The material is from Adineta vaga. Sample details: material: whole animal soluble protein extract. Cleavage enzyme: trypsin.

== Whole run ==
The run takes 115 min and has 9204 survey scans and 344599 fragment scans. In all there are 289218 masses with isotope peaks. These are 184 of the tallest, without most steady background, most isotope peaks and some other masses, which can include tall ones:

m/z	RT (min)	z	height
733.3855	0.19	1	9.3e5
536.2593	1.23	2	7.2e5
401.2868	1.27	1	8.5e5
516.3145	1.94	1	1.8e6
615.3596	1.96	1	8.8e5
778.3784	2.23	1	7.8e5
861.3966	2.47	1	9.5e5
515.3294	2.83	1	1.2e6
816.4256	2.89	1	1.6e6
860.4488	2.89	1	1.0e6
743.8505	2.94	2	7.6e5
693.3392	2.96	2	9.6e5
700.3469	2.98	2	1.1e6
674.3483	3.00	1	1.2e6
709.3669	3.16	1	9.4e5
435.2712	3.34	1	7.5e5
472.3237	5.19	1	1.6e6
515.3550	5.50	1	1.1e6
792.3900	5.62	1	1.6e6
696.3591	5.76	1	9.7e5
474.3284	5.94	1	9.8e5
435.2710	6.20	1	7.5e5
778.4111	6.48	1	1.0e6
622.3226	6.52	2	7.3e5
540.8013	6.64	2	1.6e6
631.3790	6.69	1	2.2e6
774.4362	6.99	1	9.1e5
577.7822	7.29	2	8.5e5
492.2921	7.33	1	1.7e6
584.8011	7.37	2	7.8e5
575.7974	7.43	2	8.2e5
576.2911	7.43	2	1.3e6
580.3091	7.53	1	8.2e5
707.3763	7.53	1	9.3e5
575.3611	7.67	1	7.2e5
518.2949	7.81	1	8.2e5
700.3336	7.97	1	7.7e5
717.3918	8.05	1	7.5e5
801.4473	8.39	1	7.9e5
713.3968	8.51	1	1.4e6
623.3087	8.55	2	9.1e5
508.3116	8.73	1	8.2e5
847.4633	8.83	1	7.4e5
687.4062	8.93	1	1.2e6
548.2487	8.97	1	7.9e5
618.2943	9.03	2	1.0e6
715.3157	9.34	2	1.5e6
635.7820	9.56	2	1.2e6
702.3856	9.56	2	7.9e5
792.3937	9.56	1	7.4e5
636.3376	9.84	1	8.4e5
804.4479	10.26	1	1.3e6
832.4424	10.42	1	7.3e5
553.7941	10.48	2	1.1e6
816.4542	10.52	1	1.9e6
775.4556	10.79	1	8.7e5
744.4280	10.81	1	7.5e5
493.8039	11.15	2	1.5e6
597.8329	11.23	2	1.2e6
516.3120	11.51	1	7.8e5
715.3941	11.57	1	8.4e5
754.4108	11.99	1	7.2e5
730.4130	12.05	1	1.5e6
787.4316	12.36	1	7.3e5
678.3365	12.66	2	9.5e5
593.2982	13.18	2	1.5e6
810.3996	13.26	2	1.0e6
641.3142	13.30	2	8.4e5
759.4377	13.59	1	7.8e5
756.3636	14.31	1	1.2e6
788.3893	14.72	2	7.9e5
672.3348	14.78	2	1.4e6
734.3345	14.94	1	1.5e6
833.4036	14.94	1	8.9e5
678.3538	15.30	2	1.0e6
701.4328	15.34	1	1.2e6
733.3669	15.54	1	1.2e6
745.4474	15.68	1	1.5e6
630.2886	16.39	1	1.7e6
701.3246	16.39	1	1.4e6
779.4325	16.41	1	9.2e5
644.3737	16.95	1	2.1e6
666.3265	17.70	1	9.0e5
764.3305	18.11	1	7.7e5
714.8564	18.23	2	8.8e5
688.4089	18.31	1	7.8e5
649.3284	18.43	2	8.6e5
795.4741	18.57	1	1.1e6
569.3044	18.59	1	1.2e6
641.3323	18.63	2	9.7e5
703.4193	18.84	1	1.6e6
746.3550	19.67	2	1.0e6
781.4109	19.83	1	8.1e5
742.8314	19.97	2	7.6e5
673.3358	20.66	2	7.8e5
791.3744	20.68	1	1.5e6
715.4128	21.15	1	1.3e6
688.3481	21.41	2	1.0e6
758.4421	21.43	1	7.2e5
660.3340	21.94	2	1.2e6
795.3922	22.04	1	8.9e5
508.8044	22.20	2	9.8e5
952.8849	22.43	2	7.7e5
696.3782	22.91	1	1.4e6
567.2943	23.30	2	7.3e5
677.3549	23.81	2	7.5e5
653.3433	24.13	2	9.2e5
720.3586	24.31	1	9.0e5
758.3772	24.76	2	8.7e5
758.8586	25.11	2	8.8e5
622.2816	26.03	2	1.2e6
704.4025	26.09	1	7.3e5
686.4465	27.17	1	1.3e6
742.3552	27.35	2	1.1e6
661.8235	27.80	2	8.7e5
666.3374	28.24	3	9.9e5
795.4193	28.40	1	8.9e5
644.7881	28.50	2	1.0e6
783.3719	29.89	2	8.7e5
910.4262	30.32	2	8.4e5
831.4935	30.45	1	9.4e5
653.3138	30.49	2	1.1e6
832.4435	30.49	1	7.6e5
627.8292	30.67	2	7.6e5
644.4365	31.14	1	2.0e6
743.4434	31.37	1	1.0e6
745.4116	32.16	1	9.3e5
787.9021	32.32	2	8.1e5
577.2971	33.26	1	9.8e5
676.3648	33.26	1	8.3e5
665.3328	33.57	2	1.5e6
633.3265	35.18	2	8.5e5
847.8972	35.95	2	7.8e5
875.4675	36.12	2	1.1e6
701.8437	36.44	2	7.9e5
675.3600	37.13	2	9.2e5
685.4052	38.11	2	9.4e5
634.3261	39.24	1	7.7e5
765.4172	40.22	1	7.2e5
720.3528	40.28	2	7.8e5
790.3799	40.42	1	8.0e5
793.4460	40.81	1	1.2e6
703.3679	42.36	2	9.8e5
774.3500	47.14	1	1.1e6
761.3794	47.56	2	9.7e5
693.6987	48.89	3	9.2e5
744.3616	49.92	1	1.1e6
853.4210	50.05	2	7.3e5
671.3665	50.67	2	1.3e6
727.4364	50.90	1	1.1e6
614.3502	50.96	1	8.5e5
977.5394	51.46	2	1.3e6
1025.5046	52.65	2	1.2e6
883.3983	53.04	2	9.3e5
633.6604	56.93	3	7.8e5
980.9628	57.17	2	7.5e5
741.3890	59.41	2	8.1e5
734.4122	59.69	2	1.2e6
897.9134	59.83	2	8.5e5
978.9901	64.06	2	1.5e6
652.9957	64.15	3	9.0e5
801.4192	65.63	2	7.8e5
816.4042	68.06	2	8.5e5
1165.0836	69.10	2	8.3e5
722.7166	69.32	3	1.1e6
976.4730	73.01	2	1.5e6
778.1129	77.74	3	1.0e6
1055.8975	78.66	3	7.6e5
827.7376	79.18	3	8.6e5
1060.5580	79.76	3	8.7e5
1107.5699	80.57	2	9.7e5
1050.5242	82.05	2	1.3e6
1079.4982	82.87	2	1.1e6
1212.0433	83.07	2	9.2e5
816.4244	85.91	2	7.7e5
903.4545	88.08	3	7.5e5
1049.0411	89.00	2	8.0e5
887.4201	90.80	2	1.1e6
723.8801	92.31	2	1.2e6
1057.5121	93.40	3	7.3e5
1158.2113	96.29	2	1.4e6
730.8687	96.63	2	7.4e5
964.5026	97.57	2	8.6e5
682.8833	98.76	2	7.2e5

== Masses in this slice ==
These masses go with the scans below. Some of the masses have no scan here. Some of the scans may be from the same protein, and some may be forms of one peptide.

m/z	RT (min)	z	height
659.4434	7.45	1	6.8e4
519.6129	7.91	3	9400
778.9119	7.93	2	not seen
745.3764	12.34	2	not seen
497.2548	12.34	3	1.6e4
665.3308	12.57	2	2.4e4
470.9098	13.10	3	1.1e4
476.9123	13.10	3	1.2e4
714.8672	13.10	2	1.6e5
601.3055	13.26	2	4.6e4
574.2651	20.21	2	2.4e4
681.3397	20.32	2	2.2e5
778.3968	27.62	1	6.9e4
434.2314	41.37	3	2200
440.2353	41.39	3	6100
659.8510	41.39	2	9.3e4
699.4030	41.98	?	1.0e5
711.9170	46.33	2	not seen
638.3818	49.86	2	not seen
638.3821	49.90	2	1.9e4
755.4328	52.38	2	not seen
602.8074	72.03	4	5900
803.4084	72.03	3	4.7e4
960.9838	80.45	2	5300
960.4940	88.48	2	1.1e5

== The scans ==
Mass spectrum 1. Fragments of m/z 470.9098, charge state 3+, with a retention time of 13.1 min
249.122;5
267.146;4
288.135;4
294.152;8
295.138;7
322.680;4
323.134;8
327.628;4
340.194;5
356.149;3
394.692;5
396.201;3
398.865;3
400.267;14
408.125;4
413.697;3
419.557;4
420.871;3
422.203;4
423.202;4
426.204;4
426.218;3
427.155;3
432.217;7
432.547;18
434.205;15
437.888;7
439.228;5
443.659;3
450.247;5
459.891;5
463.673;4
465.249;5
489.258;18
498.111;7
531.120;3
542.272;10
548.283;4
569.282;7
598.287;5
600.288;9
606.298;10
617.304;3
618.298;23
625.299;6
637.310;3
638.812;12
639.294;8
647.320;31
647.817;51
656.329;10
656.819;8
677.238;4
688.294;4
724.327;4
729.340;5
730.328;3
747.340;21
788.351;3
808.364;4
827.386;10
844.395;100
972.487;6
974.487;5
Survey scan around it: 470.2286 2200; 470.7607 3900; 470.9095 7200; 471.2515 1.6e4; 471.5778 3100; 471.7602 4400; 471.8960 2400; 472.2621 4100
Hits:
* VQT(-18.01)QKPEEWQR - strong
Explained peaks:
844.395 y6
647.817 y10-NH3 2+
647.320 y10-H2O 2+
618.298 y4
747.340 y5
489.258 y3
656.329 y10 2+
600.288 y4-H2O
437.888 y10 3+
972.487 y7
439.228 b4
422.203 b4-NH3
413.697 y6-H2O 2+

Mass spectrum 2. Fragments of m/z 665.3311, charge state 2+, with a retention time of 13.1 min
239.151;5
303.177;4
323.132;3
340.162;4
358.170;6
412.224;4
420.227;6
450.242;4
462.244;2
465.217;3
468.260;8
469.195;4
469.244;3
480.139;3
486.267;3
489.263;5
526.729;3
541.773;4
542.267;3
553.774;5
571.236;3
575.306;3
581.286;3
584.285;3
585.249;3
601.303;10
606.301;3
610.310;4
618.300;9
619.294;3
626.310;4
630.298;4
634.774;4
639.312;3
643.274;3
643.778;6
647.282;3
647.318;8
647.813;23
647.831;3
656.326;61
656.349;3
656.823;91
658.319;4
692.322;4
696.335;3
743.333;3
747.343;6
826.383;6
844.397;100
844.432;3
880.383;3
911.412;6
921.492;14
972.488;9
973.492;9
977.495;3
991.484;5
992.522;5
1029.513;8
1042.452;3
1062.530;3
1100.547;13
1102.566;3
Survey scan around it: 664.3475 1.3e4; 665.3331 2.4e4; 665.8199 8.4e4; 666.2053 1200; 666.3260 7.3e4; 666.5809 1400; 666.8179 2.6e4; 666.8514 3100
Compared with scan 1, this peptide measures about 81.06 Da lighter. Recurring here: that scan's y4, y5, y6 and y7. Moved by the same mass: that scan's b4 to 358.170 (b3 here).
Hits:
* QTQKPEEWQR - very strong
Explained peaks:
844.397 y6
656.823 parent-NH3 2+
656.326 parent-H2O 2+
1100.547 y8
601.303 y9 2+
973.492 y7 isotope
972.488 y7
618.300 y4
468.260 b4-H2O
747.343 y5
358.170 b3
826.383 y6-H2O
340.162 b3-H2O
303.177 y2
541.773 y8-H2O 2+
542.267 y8-NH3 2+
486.267 b4
469.244 b4-NH3

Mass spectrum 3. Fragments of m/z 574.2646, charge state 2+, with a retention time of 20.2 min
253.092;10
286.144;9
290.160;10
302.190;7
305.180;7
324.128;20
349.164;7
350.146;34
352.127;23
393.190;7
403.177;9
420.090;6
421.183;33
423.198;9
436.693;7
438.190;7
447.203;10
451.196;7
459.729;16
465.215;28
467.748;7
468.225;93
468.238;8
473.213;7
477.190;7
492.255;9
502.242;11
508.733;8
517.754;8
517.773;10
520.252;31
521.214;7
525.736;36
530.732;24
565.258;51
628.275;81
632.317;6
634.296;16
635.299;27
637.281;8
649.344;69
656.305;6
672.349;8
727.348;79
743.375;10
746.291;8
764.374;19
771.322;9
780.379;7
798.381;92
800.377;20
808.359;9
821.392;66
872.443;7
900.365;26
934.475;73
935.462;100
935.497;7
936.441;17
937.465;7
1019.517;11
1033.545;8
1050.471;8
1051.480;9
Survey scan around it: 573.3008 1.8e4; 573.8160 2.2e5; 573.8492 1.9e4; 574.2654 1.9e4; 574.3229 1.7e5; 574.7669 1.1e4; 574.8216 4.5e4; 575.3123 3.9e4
Hits:
* PDHAVYC(+57.02)GTK - very strong
Explained peaks:
468.225 y8 2+
798.381 y7
628.275 y5
727.348 y6
565.258 parent-H2O 2+
525.736 y9 2+
350.146 b3
421.183 b4
520.252 b5
465.215 y4
900.365 b8
324.128 DHA internal
502.242 b5-H2O
253.092 DH internal
447.203 y4-H2O
492.255 a5
423.198 DHAV internal
1051.480 y9 isotope
403.177 b4-H2O
1050.471 y9
305.180 y3
393.190 a4
780.379 y7-H2O

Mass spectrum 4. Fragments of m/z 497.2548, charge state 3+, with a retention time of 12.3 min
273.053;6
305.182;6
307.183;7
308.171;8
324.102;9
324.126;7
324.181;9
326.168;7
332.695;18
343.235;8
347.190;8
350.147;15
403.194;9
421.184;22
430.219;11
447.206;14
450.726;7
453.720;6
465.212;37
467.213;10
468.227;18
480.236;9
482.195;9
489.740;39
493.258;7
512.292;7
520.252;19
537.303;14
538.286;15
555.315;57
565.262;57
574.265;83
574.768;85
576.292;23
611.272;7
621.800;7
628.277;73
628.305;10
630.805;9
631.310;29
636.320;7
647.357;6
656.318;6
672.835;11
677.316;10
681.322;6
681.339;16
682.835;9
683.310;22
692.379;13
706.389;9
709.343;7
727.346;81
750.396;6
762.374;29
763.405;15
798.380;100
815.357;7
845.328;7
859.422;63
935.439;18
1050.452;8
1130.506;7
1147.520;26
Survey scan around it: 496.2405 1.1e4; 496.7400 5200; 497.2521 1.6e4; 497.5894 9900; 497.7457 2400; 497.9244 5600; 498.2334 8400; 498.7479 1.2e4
Against scan 3, this peptide measures about 342.23 Da heavier. Recurring here: that scan's y3, y4, y5, y6, y7 and y8 2+. Shifted by that mass: that scan's b3 to 692.379 (b6 here), b4 to 763.405 (b7 here).
Hits:
* KTLPDHAVYC(+57.02)GTK - very strong
Explained peaks:
798.380 y7
574.768 y10 2+ isotope
574.265 y10 2+
727.346 y6
628.277 y5
555.315 b5
565.262 y10-H2O 2+
465.212 y4
1147.520 y10
421.184 PDHA internal
683.310 PDHAVY internal
520.252 PDHAV internal
935.439 y8
468.227 y8 2+
350.147 PDH internal
763.405 b7
538.286 b5-NH3
447.206 y4-H2O
537.303 b5-H2O
692.379 b6
324.102 YC(+57.02) internal
630.805 y11 2+
308.171 HAV internal
343.235 b3
621.800 b11 2+
709.343 y6-H2O
1130.506 y10-NH3
305.182 y3
681.322 y12 2+

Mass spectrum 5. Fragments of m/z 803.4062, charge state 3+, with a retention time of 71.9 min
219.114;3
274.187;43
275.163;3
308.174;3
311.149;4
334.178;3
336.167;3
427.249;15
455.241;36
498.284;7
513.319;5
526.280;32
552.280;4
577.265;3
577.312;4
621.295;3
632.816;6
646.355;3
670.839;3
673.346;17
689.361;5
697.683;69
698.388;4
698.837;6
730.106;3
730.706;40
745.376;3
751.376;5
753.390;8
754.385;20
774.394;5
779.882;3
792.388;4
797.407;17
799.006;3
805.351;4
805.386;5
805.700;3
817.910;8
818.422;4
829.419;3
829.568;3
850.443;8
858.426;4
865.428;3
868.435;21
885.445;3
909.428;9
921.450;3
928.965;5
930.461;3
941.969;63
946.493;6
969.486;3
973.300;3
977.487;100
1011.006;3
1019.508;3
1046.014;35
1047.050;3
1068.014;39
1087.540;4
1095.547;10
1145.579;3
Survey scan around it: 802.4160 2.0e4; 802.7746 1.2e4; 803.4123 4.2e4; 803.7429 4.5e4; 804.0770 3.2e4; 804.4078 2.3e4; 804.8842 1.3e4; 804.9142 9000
Hits:
* FAVHAFTEQIREEVAQYDVR - very strong
Explained peaks:
977.487 y16 2+
697.683 y17 3+
941.969 y15 2+
274.187 y2
730.706 y18 3+
1068.014 b18 2+
455.241 b4
1046.014 y17 2+
526.280 b5
868.435 y14 2+
754.385 y19 3+
797.407 parent-H2O 3+
673.346 b6
1095.547 y18 2+
850.443 y7
753.390 y12 2+
817.910 y13 2+
498.284 a5
632.816 y10 2+
774.394 b7
689.361 y11 2+
751.376 y6
928.965 b16 2+
552.280 y4
829.419 b14 2+
308.174 AVH internal
779.882 b13 2+
219.114 b2

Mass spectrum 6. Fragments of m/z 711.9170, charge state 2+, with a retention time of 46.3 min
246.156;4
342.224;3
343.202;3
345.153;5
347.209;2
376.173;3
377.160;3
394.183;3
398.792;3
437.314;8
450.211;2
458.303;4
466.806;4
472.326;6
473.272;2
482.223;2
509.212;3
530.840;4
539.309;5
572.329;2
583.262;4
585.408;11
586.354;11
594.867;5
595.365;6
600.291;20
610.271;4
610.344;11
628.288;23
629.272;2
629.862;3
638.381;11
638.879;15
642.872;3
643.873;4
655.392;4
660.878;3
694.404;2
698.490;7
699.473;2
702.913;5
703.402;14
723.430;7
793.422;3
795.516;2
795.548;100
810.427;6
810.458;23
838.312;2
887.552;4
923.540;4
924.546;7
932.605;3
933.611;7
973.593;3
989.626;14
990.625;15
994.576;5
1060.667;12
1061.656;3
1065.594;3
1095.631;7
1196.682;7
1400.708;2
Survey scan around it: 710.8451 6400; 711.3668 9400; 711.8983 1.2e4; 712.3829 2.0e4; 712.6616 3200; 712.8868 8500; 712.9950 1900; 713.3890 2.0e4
Hits:
* FSQAGHPLLLIAR - strong
* FSQAGHPLLLLAR - very weak
I/L variants: identical fragment masses.
Explained peaks (top candidate):
795.548 y7
628.288 b6
600.291 a6
990.625 y9 isotope
638.879 y12 2+ isotope
703.402 parent-NH3 2+
989.626 y9
1060.667 y10
638.381 y12 2+
585.408 y5
586.354 y11-NH3 2+
437.314 PLLL internal
698.490 y6
472.326 y4
595.365 y11 2+ isotope
594.867 y11 2+
702.913 parent-H2O 2+
345.153 b3-H2O
246.156 y2
466.806 y8 2+
530.840 y10 2+
610.271 b6-H2O
932.605 y8
629.862 y12-NH3 2+
394.183 QAGH internal

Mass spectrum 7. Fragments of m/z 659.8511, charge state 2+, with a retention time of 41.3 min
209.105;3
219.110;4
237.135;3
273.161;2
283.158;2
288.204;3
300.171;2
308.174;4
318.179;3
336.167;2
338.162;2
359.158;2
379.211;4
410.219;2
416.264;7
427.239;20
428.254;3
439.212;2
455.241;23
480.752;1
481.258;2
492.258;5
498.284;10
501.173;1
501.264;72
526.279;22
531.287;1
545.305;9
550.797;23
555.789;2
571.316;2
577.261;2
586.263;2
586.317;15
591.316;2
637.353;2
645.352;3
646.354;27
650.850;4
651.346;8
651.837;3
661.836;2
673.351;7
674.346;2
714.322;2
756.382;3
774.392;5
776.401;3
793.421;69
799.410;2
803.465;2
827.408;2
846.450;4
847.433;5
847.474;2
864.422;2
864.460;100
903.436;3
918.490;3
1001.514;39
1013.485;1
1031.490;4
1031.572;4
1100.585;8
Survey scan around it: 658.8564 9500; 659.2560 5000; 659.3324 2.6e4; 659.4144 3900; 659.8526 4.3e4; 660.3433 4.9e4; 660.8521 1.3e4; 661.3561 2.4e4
Relative to scan 5, the neutral mass is about 1089.51 Da lighter. The peaks in common include that scan's b2, b4, b5, b6 and b7. Shifted by that mass, divided by the ion's charge: that scan's y17 2+ to 501.264 (y8 2+ here), y18 2+ to 550.797 (y9 2+ here).
Hits:
* FAVHAFTEQIR - very strong
Explained peaks:
864.460 y7
501.264 y8 2+
793.421 y6
1001.514 y8
646.354 y5
550.797 y9 2+
455.241 b4
526.279 b5
586.317 y10 2+
498.284 a5
545.305 y4
1100.585 y9
673.351 b6
416.264 y3
492.258 y8-H2O 2+
847.433 y7-NH3
774.392 b7
846.450 y7-H2O
308.174 AVH internal
379.211 AVHA internal
219.110 b2
1031.490 b9
650.850 parent-H2O 2+
903.436 b8
288.204 y2
209.105 HA internal
645.352 a6
318.179 b3
776.401 y6-NH3
237.135 VH internal
756.382 b7-H2O
300.171 b3-H2O
359.158 TEQ internal
1013.485 b9-H2O

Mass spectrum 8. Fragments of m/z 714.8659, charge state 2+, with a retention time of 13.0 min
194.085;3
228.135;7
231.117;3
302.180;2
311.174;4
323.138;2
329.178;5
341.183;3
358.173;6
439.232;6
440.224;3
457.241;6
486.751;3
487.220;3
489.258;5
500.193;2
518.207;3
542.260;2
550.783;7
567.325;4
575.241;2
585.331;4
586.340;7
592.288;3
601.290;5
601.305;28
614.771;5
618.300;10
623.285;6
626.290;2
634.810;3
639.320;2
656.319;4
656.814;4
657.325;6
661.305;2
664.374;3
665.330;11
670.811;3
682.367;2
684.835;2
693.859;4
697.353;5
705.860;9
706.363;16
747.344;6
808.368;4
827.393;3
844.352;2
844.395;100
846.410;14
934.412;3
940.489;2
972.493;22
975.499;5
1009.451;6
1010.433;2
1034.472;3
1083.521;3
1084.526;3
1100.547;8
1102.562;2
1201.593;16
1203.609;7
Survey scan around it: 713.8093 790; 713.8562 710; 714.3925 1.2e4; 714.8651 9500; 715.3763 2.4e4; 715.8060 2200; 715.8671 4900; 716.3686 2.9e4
Relative to scan 1, the neutral mass is about 18.01 Da heavier. Shared peaks include that scan's y3, y4, y5, y6 and y7. Moved by the same mass, divided by the ion's charge: scan 1's b4 to 457.241, y10 2+ to 665.330.
Hits:
* VQTQKPEEWQR - very strong
Explained peaks:
844.395 y6
601.305 y9 2+
972.493 y7
706.363 parent-NH3 2+
1201.593 y9
665.330 y10 2+
618.300 y4
705.860 parent-H2O 2+
1100.547 y8
550.783 y8 2+
228.135 b2
457.241 b4
747.344 y5
439.232 b4-H2O
358.173 QTQ internal
489.258 y3
329.178 b3
567.325 b5-H2O
656.814 y10-NH3 2+
311.174 b3-H2O
656.319 y10-H2O 2+
585.331 b5
664.374 b6-H2O
486.751 y7 2+
592.288 y9-H2O 2+
1084.526 y8-NH3 isotope
1083.521 y8-NH3
940.489 b8
542.260 y8-NH3 2+

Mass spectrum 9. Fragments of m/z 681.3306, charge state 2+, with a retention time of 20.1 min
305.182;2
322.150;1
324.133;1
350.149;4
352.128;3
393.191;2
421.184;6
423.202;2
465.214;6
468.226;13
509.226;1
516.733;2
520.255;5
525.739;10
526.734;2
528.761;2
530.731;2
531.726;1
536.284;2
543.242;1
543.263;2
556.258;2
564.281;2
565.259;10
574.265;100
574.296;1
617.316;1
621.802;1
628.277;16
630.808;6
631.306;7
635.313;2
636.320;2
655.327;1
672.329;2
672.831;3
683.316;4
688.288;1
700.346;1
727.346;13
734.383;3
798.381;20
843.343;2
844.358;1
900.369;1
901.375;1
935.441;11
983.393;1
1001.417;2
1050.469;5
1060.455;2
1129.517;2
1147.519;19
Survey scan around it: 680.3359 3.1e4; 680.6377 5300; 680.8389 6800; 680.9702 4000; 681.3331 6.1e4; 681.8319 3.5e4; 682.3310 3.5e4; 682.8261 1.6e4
Compared with scan 4, the neutral mass is about 128.10 Da lighter. Recurring here: that scan's y5, y6, y7, y8, y8 2+, y10, y10 2+ and y11 2+. Moved by the same mass: that scan's b6 to 564.281 (b5 here), b7 to 635.313 (b6 here).
Hits:
* TLPDHAVYC(+57.02)GTK - very strong
Explained peaks:
574.265 y10 2+
798.381 y7
1147.519 y10
628.277 y5
727.346 y6
468.226 y8 2+
935.441 y8
565.259 y10-H2O 2+
525.739 y9 2+
631.306 y11 2+ isotope
630.808 y11 2+
465.214 y4
421.184 PDHA internal
520.255 PDHAV internal
1050.469 y9
683.316 PDHAVY internal
350.149 PDH internal
734.383 b7
305.182 y3
536.284 a5
564.281 b5
635.313 b6
672.329 parent-H2O 2+
423.202 DHAV internal
516.733 y9-H2O 2+
1129.517 y10-H2O
324.133 DHA internal
621.802 y11-H2O 2+

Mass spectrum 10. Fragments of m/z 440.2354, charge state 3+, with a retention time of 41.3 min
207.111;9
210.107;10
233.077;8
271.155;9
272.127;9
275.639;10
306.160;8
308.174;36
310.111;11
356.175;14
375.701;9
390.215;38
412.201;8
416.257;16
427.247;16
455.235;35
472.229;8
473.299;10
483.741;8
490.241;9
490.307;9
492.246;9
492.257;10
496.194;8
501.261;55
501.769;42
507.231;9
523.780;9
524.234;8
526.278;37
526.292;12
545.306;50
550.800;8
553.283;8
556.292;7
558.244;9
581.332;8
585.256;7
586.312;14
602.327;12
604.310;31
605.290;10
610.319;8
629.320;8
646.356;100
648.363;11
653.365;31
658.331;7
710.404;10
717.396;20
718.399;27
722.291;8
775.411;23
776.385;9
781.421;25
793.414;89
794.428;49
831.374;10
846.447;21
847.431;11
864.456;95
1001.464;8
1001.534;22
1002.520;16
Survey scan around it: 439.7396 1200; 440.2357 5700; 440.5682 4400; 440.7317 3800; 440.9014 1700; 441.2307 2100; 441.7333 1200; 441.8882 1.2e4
Same neutral mass as scan 7, in a different charge state and at about the same time. Recurring here: that scan's y4, y5, y6, y7, y8, y8 2+, y9 2+ and y10 2+.
Hits:
* FAVHAFTEQIR - very strong
Explained peaks:
646.356 y5
864.456 y7
793.414 y6
501.261 y8 2+
545.306 y4
526.278 b5
455.235 b4
775.411 y6-H2O
1001.534 y8
846.447 y7-H2O
416.257 y3
427.247 a4
586.312 y10 2+
847.431 y7-NH3
492.257 y8-H2O 2+
776.385 y6-NH3
629.320 y5-NH3
550.800 y9 2+

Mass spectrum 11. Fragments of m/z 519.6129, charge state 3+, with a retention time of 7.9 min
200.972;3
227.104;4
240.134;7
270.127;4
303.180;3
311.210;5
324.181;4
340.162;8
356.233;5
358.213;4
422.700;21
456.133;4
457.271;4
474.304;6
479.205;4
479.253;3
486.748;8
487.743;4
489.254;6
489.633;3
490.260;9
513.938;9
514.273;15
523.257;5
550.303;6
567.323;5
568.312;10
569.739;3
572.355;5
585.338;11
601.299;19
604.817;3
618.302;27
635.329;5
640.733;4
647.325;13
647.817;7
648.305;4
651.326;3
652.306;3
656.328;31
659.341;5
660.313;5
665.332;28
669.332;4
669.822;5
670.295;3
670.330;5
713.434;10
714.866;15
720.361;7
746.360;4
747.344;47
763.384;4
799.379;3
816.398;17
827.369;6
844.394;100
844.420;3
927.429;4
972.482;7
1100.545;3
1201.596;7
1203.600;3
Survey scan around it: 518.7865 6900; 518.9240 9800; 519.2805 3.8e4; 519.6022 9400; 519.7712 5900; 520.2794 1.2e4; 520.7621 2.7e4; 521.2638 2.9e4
Compared with scan 8, this peptide measures about 128.10 Da heavier. The peaks in common include scan 8's y5, y6, y7, y7 2+, y8, y9, y9 2+ and y10 2+. Moved by the same mass: scan 8's b2 to 356.233 (b3 here), b3 to 457.271 (b4 here), b4 to 585.338 (b5 here), b5 to 713.434 (b6 here).
Hits:
* KVQTQKPEEWQR - very strong
Explained peaks:
844.394 y6
747.344 y5
656.328 y10-H2O 2+
665.332 y10 2+
618.302 y4
422.700 y6 2+
601.299 y9 2+
714.866 y11 2+
514.273 parent-NH3 3+ isotope
585.338 b5
568.312 b5-NH3
713.434 b6
513.938 parent-NH3 3+
486.748 y7 2+
1201.596 y9
972.482 y7
489.254 y3
827.369 y6-NH3
356.233 b3
567.323 b5-H2O
227.104 PE internal
457.271 b4
303.180 y2
1100.545 y8

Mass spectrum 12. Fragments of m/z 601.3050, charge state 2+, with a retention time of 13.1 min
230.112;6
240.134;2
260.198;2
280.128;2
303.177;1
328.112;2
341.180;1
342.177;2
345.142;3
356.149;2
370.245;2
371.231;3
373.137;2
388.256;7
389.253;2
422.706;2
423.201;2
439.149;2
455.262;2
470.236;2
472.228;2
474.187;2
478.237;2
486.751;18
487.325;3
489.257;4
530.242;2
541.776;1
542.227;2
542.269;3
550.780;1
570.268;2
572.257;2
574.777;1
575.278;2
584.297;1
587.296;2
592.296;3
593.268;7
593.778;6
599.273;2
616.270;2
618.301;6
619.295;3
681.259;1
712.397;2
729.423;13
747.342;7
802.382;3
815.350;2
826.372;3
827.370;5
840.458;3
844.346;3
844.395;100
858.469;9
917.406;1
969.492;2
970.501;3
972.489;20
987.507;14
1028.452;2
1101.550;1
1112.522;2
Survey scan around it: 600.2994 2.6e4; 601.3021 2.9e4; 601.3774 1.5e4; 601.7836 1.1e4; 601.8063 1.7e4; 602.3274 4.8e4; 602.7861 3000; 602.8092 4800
Against scan 2, the neutral mass is about 128.05 Da lighter. The peaks in common include that scan's y2, y4, y5, y6 and y7. Shifted by that mass: that scan's b3 to 230.112 (b2 here).
Hits:
* TQKPEEWQR - very strong
Explained peaks:
844.395 y6
972.489 y7
486.751 y7 2+
747.342 y5
618.301 y4
230.112 b2
827.370 y6-NH3
489.257 y3
542.269 y8-NH3 2+
592.296 parent-H2O 2+
422.706 y6 2+
542.227 PEEW internal
478.237 y7-NH3 2+
455.262 b4
472.228 y3-NH3
303.177 y2
584.297 b5
541.776 y8-H2O 2+
341.180 b3-NH3
550.780 y8 2+

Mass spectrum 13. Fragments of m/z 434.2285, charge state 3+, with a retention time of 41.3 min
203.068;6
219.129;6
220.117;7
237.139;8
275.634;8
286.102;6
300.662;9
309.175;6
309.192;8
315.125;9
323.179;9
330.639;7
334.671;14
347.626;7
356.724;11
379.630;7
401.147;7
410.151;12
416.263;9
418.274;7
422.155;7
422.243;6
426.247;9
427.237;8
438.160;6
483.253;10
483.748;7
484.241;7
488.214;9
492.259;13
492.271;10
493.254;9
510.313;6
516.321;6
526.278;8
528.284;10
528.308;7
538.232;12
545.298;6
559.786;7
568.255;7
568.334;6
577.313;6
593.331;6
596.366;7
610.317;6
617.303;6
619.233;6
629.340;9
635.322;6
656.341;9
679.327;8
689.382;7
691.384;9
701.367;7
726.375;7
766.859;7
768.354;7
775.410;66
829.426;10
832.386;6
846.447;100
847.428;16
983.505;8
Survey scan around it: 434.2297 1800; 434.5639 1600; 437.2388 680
Against scan 10, the neutral mass is about 18.02 Da lighter. Recurring here: that scan's b5 and y3. Moved by the same mass, divided by the ion's charge: that scan's y6 to 775.410, y7 to 846.447, y8 to 983.505, y8 2+ to 492.259, y10 2+ to 577.313.
Hits:
* FAVHAFT(-18.01)EQIR - strong
Explained peaks:
846.447 y7
775.410 y6
492.259 y8 2+
528.284 y4-NH3
483.253 y8-H2O 2+
829.426 y7-NH3
488.214 FT(-18.01)EQ internal
416.263 y3
983.505 y8
526.278 b5
483.748 y8-NH3 2+
577.313 y10 2+

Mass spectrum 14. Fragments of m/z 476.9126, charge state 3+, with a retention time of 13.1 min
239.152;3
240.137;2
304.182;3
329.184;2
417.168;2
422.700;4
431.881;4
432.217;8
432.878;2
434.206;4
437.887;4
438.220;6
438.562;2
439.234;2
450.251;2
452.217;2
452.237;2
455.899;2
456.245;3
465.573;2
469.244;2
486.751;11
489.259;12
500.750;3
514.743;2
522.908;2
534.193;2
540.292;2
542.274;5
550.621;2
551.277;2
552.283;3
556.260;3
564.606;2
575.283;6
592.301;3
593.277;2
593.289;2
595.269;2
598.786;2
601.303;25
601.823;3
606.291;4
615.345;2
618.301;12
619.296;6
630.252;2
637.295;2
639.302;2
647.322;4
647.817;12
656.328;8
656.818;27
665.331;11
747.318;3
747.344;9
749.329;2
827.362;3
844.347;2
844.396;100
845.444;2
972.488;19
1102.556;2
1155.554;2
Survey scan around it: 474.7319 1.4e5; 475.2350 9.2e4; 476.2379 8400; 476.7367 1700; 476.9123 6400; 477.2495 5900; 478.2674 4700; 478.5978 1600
The same neutral mass as scan 8, in a different charge state and at about the same time. Shared peaks include scan 8's y3, y4, y5, y6, y7, y7 2+, y9 2+ and y10 2+.
Hits:
* VQTQKPEEWQR - very strong
Explained peaks:
844.396 y6
656.818 y10-NH3 2+
601.303 y9 2+
972.488 y7
618.301 y4
489.259 y3
665.331 y10 2+
486.751 y7 2+
747.344 y5
656.328 y10-H2O 2+
619.296 b10-NH3 2+
542.274 y8-NH3 2+
422.700 y6 2+
592.301 y9-H2O 2+
827.362 y6-NH3
329.184 b3
439.234 b4-H2O

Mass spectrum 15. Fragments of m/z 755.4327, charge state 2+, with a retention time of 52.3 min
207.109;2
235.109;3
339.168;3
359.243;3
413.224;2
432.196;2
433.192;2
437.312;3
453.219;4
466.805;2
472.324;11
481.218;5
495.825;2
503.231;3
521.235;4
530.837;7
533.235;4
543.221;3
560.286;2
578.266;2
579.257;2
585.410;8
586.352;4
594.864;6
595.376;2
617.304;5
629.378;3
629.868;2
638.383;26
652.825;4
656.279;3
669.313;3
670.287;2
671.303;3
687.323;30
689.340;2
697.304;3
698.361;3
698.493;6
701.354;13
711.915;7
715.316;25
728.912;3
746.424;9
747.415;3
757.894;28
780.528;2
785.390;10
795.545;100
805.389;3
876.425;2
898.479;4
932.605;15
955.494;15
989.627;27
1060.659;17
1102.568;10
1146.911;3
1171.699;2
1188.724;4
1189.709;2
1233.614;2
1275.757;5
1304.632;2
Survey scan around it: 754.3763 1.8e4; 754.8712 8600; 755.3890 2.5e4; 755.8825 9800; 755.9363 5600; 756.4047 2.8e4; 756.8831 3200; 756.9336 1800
Hits:
* SFSQAGHPLLLIAR - weak
* SFSQAGHPLLLLAR - weak
I/L variants: identical fragment masses.
Explained peaks (top candidate):
795.545 y7
687.323 a7
989.627 y9
638.383 y12 2+
715.316 b7
1060.659 y10
932.605 y8
472.324 y4
746.424 parent-H2O 2+
585.410 y5
530.837 y10 2+
711.915 y13 2+
594.864 y11 2+
698.493 y6
1275.757 y12
586.352 y11-NH3 2+
521.235 b5
1188.724 y11
697.304 b7-H2O
359.243 y3
629.378 y12-H2O 2+
235.109 b2
503.231 b5-H2O
437.312 PLLL internal
1171.699 y11-NH3
466.805 y8 2+
629.868 y12-NH3 2+

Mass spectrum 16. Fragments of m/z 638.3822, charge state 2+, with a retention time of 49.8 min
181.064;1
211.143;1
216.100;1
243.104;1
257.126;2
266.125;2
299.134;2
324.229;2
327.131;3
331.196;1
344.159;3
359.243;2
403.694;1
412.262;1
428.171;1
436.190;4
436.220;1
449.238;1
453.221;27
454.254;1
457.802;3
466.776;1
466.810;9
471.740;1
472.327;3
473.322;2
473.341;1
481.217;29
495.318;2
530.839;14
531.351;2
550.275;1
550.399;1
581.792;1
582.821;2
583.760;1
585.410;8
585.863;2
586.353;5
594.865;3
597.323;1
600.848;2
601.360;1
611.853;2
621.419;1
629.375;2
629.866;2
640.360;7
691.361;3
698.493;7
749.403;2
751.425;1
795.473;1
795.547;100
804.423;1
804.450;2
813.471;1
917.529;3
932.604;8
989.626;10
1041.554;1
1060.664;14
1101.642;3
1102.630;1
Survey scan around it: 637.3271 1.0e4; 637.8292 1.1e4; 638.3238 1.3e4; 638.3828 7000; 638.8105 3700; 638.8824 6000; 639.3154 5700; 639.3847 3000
Against scan 6, this peptide measures about 147.07 Da lighter. Shared peaks include scan 6's y6, y7, y8, y8 2+, y9, y10, y10 2+ and y11 2+. Moved by the same mass: scan 6's b6 to 481.217 (b5 here).
Hits:
* SQAGHPLLLIAR - strong
* SQAGHPLLLLAR - very weak
I/L variants: identical fragment masses.
Explained peaks (top candidate):
795.547 y7
481.217 b5
453.221 a5
1060.664 y10
530.839 y10 2+
989.626 y9
466.810 y8 2+
932.604 y8
585.410 y5
698.493 y6
586.353 y11-NH3 2+
917.529 b9
344.159 b4
691.361 b7
594.865 y11 2+
1101.642 b11
327.131 b4-NH3
472.327 y4
629.375 parent-H2O 2+
359.243 y3
257.126 QAG internal
324.229 PLL internal
266.125 AGH internal
804.450 b8
495.318 y9 2+
629.866 parent-NH3 2+
216.100 b2
211.143 PL internal
550.399 PLLLI internal

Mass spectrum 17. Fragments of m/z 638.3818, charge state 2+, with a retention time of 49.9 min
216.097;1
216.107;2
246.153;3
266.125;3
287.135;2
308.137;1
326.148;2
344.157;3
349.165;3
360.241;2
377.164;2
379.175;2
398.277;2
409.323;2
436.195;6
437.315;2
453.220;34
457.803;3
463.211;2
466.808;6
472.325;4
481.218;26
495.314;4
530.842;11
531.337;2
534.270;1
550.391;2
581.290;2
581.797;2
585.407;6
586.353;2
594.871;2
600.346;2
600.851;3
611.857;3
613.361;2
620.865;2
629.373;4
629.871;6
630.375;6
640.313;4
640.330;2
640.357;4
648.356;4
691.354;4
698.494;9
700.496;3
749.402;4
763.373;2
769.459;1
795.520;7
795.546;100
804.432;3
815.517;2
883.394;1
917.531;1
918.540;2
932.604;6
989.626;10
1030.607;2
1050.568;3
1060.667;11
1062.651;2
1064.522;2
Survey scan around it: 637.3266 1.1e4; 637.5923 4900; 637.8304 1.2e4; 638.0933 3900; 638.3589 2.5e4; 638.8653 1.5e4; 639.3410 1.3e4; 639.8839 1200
Same precursor as scan 16 and at about the same time. Shared peaks include scan 16's y7, y8, y8 2+, y9, y9 2+, y10, y10 2+ and y11 2+.
Hits:
* SQAGHPLLLIAR - strong
* SQAGHPLLLLAR - very weak
I/L variants: identical fragment masses.
Explained peaks (top candidate):
795.546 y7
453.220 a5
481.218 b5
530.842 y10 2+
1060.667 y10
989.626 y9
698.494 y6
585.407 y5
466.808 y8 2+
932.604 y8
630.375 parent-NH3 2+ isotope
629.871 parent-NH3 2+
472.325 y4
495.314 y9 2+
629.373 parent-H2O 2+
691.354 b7
804.432 b8
246.153 y2
344.157 b4
266.125 AGH internal
326.148 b4-H2O
287.135 b3
586.353 y11-NH3 2+
594.871 y11 2+
1030.607 b10
437.315 PLLL internal
398.277 y7 2+
463.211 b5-H2O
216.097 b2
917.531 b9

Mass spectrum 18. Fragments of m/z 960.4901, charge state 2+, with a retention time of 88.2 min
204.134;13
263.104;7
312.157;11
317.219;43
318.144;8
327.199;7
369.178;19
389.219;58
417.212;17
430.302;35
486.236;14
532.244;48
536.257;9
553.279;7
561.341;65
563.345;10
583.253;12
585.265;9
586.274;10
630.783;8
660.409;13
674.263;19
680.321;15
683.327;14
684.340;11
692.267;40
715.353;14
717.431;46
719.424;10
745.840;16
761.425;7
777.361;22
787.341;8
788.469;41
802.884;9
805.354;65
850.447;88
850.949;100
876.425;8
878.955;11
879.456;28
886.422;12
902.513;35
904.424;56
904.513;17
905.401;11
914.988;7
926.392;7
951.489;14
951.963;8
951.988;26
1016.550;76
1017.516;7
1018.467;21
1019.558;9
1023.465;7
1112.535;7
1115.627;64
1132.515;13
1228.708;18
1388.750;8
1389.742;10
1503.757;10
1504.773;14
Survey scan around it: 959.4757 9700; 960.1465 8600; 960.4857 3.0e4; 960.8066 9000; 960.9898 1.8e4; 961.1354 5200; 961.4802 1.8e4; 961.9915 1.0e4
Hits:
* YGPVDC(+57.02)LVNNAGVMLLGK - very strong
Explained peaks:
850.949 y16 2+ isotope
850.447 y16 2+
1016.550 y10
561.341 y5
805.354 b7
1115.627 y11
389.219 a4
904.424 b8
532.244 b5
717.431 y7
317.219 y3
788.469 y8
692.267 b6
430.302 y4
902.513 y9
951.988 parent-NH3 2+
777.361 a7
1018.467 b9
369.178 GPVD internal
674.263 b6-H2O
1228.708 y12
417.212 b4
1504.773 y14 isotope
951.489 parent-H2O 2+
204.134 y2
1132.515 b10
660.409 y6
886.422 b8-H2O
312.157 PVD internal
878.955 y17 2+
684.340 PVDC(+57.02)LV internal
1503.757 y14
1389.742 y13 isotope
585.265 PVDC(+57.02)L internal
876.425 a8
1388.750 y13
787.341 b7-H2O
318.144 b3

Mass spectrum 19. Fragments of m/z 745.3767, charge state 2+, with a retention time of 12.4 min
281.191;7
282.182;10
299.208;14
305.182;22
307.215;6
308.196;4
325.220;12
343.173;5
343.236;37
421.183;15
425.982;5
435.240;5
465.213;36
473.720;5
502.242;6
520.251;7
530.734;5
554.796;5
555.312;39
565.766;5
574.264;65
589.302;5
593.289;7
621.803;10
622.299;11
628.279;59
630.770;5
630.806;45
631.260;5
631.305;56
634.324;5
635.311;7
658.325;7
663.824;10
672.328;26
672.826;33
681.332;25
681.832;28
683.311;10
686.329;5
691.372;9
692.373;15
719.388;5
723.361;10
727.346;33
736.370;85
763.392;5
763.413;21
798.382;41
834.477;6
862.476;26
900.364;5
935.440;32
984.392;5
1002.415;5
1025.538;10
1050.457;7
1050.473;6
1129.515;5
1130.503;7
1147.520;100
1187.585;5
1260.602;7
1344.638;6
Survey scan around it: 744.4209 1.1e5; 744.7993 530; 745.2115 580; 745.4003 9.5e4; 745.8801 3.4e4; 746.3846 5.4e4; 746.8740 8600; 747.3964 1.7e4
Same neutral mass as scan 4, at another charge and at about the same time. The peaks in common include that scan's y5, y6, y7, y8, y10, y10 2+, y11 2+ and y12 2+.
Hits:
* KTLPDHAVYC(+57.02)GTK - very strong
Explained peaks:
1147.520 y10
736.370 parent-H2O 2+
574.264 y10 2+
628.279 y5
631.305 y11 2+ isotope
630.806 y11 2+
798.382 y7
555.312 b5
343.236 b3
465.213 y4
672.826 y12-NH3 2+
727.346 y6
935.440 y8
681.832 y12 2+ isotope
862.476 b8
672.328 b12 2+
681.332 y12 2+
305.182 y3
763.413 b7
692.373 b6
421.183 PDHA internal
325.220 b3-H2O
622.299 y11-NH3 2+
683.311 PDHAVY internal
621.803 b11 2+
1025.538 b9
520.251 PDHAV internal
1260.602 y11
1130.503 y10-NH3
593.289 b10 2+
1344.638 y12-NH3
1050.473 y9
1129.515 y10-H2O

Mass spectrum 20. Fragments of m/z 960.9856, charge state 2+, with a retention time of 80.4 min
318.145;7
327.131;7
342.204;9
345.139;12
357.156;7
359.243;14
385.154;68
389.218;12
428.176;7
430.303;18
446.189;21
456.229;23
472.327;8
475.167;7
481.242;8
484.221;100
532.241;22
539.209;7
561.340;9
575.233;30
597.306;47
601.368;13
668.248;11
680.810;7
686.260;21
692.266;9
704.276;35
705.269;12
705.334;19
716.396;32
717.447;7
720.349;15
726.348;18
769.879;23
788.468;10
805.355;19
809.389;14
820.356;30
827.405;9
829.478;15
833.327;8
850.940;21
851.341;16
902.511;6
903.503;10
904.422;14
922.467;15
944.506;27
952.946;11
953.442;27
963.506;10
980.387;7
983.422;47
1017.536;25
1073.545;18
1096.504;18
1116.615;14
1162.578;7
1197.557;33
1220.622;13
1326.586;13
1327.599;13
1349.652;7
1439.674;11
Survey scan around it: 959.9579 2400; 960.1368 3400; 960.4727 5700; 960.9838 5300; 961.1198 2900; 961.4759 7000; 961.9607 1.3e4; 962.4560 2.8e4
Compared with scan 18, this peptide measures about 0.99 Da heavier. The peaks in common include scan 18's b5, b6, b7, b8, y4, y5, y8 and y9. Shifted by that mass, divided by the ion's charge: scan 18's y10 to 1017.536, y11 to 1116.615, y16 2+ to 850.940.
Hits:
* YGPVDC(+57.02)LVN(+0.98)NAGVMLLGK - weak
* YGPVDC(+57.02)LVNN(+0.98)AGVMLLGK - very weak
The fragments leave the site open.
Explained peaks (top candidate):
1017.536 y10
532.241 b5
850.940 y16 2+
805.355 b7
430.303 y4
904.422 b8
1116.615 y11
788.468 y8
561.340 y5
692.266 b6
318.145 b3
902.511 y9

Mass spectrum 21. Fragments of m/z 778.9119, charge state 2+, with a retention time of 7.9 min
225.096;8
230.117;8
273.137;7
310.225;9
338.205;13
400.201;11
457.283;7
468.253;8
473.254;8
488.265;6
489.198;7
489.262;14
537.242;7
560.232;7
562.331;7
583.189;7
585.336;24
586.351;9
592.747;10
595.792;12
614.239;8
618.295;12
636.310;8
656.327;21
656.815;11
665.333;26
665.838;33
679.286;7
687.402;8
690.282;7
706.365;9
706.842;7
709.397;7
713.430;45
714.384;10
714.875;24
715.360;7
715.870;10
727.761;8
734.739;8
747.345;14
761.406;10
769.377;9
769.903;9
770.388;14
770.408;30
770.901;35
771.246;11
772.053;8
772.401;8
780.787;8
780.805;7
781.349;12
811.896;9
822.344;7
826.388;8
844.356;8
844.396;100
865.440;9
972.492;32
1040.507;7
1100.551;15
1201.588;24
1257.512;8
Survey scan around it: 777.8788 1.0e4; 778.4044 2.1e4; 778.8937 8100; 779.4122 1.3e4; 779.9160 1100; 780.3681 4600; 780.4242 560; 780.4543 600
The same neutral mass as scan 11, in a different charge state and at about the same time. The peaks in common include that scan's y4, y5, y6, y7, y8, y9, y10 2+ and y11 2+.
Hits:
* KVQTQKPEEWQR - very strong
Explained peaks:
844.396 y6
713.430 b6
665.838 y10 2+ isotope
972.492 y7
770.408 parent-NH3 2+
665.333 y10 2+
585.336 b5
714.875 y11 2+
1201.588 y9
656.327 y10-H2O 2+
1100.551 y8
489.262 y3
747.345 y5
618.295 y4
656.815 y10-NH3 2+
706.365 y11-NH3 2+
769.903 parent-H2O 2+
826.388 y6-H2O
457.283 b4

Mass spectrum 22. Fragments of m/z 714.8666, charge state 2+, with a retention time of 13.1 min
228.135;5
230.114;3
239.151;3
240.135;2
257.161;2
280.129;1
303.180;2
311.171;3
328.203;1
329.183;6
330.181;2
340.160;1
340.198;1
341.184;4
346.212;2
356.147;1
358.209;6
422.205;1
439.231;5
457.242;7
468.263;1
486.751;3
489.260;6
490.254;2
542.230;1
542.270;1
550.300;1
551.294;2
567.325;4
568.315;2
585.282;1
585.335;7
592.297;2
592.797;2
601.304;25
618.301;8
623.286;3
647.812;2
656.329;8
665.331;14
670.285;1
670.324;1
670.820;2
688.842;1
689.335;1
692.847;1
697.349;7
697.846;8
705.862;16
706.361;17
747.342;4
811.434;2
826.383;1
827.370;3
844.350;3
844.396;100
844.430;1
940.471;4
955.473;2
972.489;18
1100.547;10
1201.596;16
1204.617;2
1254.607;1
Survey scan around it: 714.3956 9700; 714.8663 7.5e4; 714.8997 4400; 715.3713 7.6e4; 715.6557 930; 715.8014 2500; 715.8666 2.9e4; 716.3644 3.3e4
Same precursor as scan 8 and at about the same time. The peaks in common include that scan's y5, y6, y7, y7 2+, y8, y9, y9 2+ and y10 2+.
Hits:
* VQTQKPEEWQR - very strong
Explained peaks:
844.396 y6
601.304 y9 2+
972.489 y7
706.361 parent-NH3 2+
705.862 parent-H2O 2+
1201.596 y9
665.331 y10 2+
1100.547 y8
618.301 y4
656.329 y10-H2O 2+
457.242 b4
585.335 b5
358.209 TQK internal
489.260 y3
329.183 b3
439.231 b4-H2O
228.135 b2
747.342 y5
567.325 b5-H2O
940.471 b8
827.370 y6-NH3
230.114 QT internal
311.171 b3-H2O
486.751 y7 2+
257.161 QK internal
303.180 y2
811.434 b7
592.797 y9-NH3 2+
592.297 y9-H2O 2+
568.315 b5-NH3
955.473 y7-NH3
356.147 PEE internal
826.383 y6-H2O
542.270 y8-NH3 2+
1254.607 b10
340.198 TQK-H2O internal
670.285 PEEWQ internal

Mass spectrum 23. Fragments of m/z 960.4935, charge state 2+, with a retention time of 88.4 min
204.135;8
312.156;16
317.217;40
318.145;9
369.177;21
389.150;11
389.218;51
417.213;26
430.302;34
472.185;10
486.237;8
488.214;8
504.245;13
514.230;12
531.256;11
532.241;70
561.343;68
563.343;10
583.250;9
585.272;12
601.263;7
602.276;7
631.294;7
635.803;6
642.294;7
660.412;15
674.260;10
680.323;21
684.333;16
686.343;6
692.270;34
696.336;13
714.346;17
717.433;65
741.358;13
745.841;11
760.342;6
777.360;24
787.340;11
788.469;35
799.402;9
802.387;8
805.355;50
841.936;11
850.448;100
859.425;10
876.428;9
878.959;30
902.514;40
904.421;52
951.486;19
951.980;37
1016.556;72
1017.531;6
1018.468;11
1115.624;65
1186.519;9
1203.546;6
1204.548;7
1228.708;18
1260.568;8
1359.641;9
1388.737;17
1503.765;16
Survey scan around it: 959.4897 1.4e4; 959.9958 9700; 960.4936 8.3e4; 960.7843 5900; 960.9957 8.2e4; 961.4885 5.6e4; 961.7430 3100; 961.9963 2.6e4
The same precursor as scan 18 and at about the same time. Shared peaks include scan 18's y9, y10, y11, y12, y13, y14, y16 2+ and y17 2+.
Hits:
* YGPVDC(+57.02)LVNNAGVMLLGK - very strong
Explained peaks:
850.448 y16 2+
1016.556 y10
532.241 b5
561.343 y5
717.433 y7
1115.624 y11
904.421 b8
389.218 a4
805.355 b7
317.217 y3
902.514 y9
951.980 parent-NH3 2+
788.469 y8
430.302 y4
692.270 b6
878.959 y17 2+
417.213 b4
777.360 a7
369.177 GPVD internal
951.486 parent-H2O 2+
1228.708 y12
1388.737 y13
312.156 PVD internal
1503.765 y14
660.412 y6
504.245 a5
585.272 PVDC(+57.02)L internal
514.230 b5-H2O
787.340 b7-H2O
1018.468 b9
841.936 y16-NH3 2+
389.150 DC(+57.02)L internal
674.260 b6-H2O
472.185 PVDC(+57.02) internal
876.428 a8
1359.641 b13
318.145 b3
1186.519 b11-NH3
204.135 y2
488.214 VDC(+57.02)L internal
1260.568 b12
1204.548 b11 isotope
1203.546 b11

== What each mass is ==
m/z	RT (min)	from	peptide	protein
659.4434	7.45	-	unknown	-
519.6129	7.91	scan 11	KVQTQKPEEWQR	Oxidoreductase (A0A813UMC7)
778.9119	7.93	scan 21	KVQTQKPEEWQR	Oxidoreductase (A0A813UMC7)
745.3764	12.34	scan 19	KTLPDHAVYC(+57.02)GTK	Oxidoreductase (A0A813UMC7)
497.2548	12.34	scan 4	KTLPDHAVYC(+57.02)GTK	Oxidoreductase (A0A813UMC7)
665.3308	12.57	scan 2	QTQKPEEWQR	Oxidoreductase (A0A813UMC7)
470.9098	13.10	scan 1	VQT(-18.01)QKPEEWQR	Oxidoreductase (A0A813UMC7)
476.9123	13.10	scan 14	VQTQKPEEWQR	Oxidoreductase (A0A813UMC7)
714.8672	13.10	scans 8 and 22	VQTQKPEEWQR	Oxidoreductase (A0A813UMC7)
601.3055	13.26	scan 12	TQKPEEWQR	Oxidoreductase (A0A813UMC7)
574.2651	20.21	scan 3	PDHAVYC(+57.02)GTK	Oxidoreductase (A0A813UMC7)
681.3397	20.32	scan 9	TLPDHAVYC(+57.02)GTK	Oxidoreductase (A0A813UMC7)
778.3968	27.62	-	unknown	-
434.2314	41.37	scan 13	FAVHAFT(-18.01)EQIR	Oxidoreductase (A0A813UMC7)
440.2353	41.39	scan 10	FAVHAFTEQIR	Oxidoreductase (A0A813UMC7)
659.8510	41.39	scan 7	FAVHAFTEQIR	Oxidoreductase (A0A813UMC7)
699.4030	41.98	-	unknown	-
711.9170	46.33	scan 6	FSQAGHPLLLIAR	Oxidoreductase (A0A813UMC7)
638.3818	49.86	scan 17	SQAGHPLLLIAR	Oxidoreductase (A0A813UMC7)
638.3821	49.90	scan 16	SQAGHPLLLIAR	Oxidoreductase (A0A813UMC7)
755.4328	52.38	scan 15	SFSQAGHPLLLIAR (I or L uncertain)	Oxidoreductase (A0A813UMC7)
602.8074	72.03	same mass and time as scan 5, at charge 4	FAVHAFTEQIREEVAQYDVR	Oxidoreductase (A0A813UMC7)
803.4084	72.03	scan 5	FAVHAFTEQIREEVAQYDVR	Oxidoreductase (A0A813UMC7)
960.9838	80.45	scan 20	YGPVDC(+57.02)LVN(+0.98)NAGVMLLGK (site uncertain)	Oxidoreductase (A0A813UMC7)
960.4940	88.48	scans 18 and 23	YGPVDC(+57.02)LVNNAGVMLLGK	Oxidoreductase (A0A813UMC7)

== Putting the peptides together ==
- Scans 1, 2, 3, 4, 5, 6, 7, 8, 9, 10, 11, 12, 13, 14, 15, 16, 17, 18, 19, 20, 21, 22 and 23: 13 peptides of Oxidoreductase (EDS130_LOCUS6076, A0A813UMC7, Adineta ricciae). These scans cover residues 27-40, 77-105 and 143-175 of its 245 residues.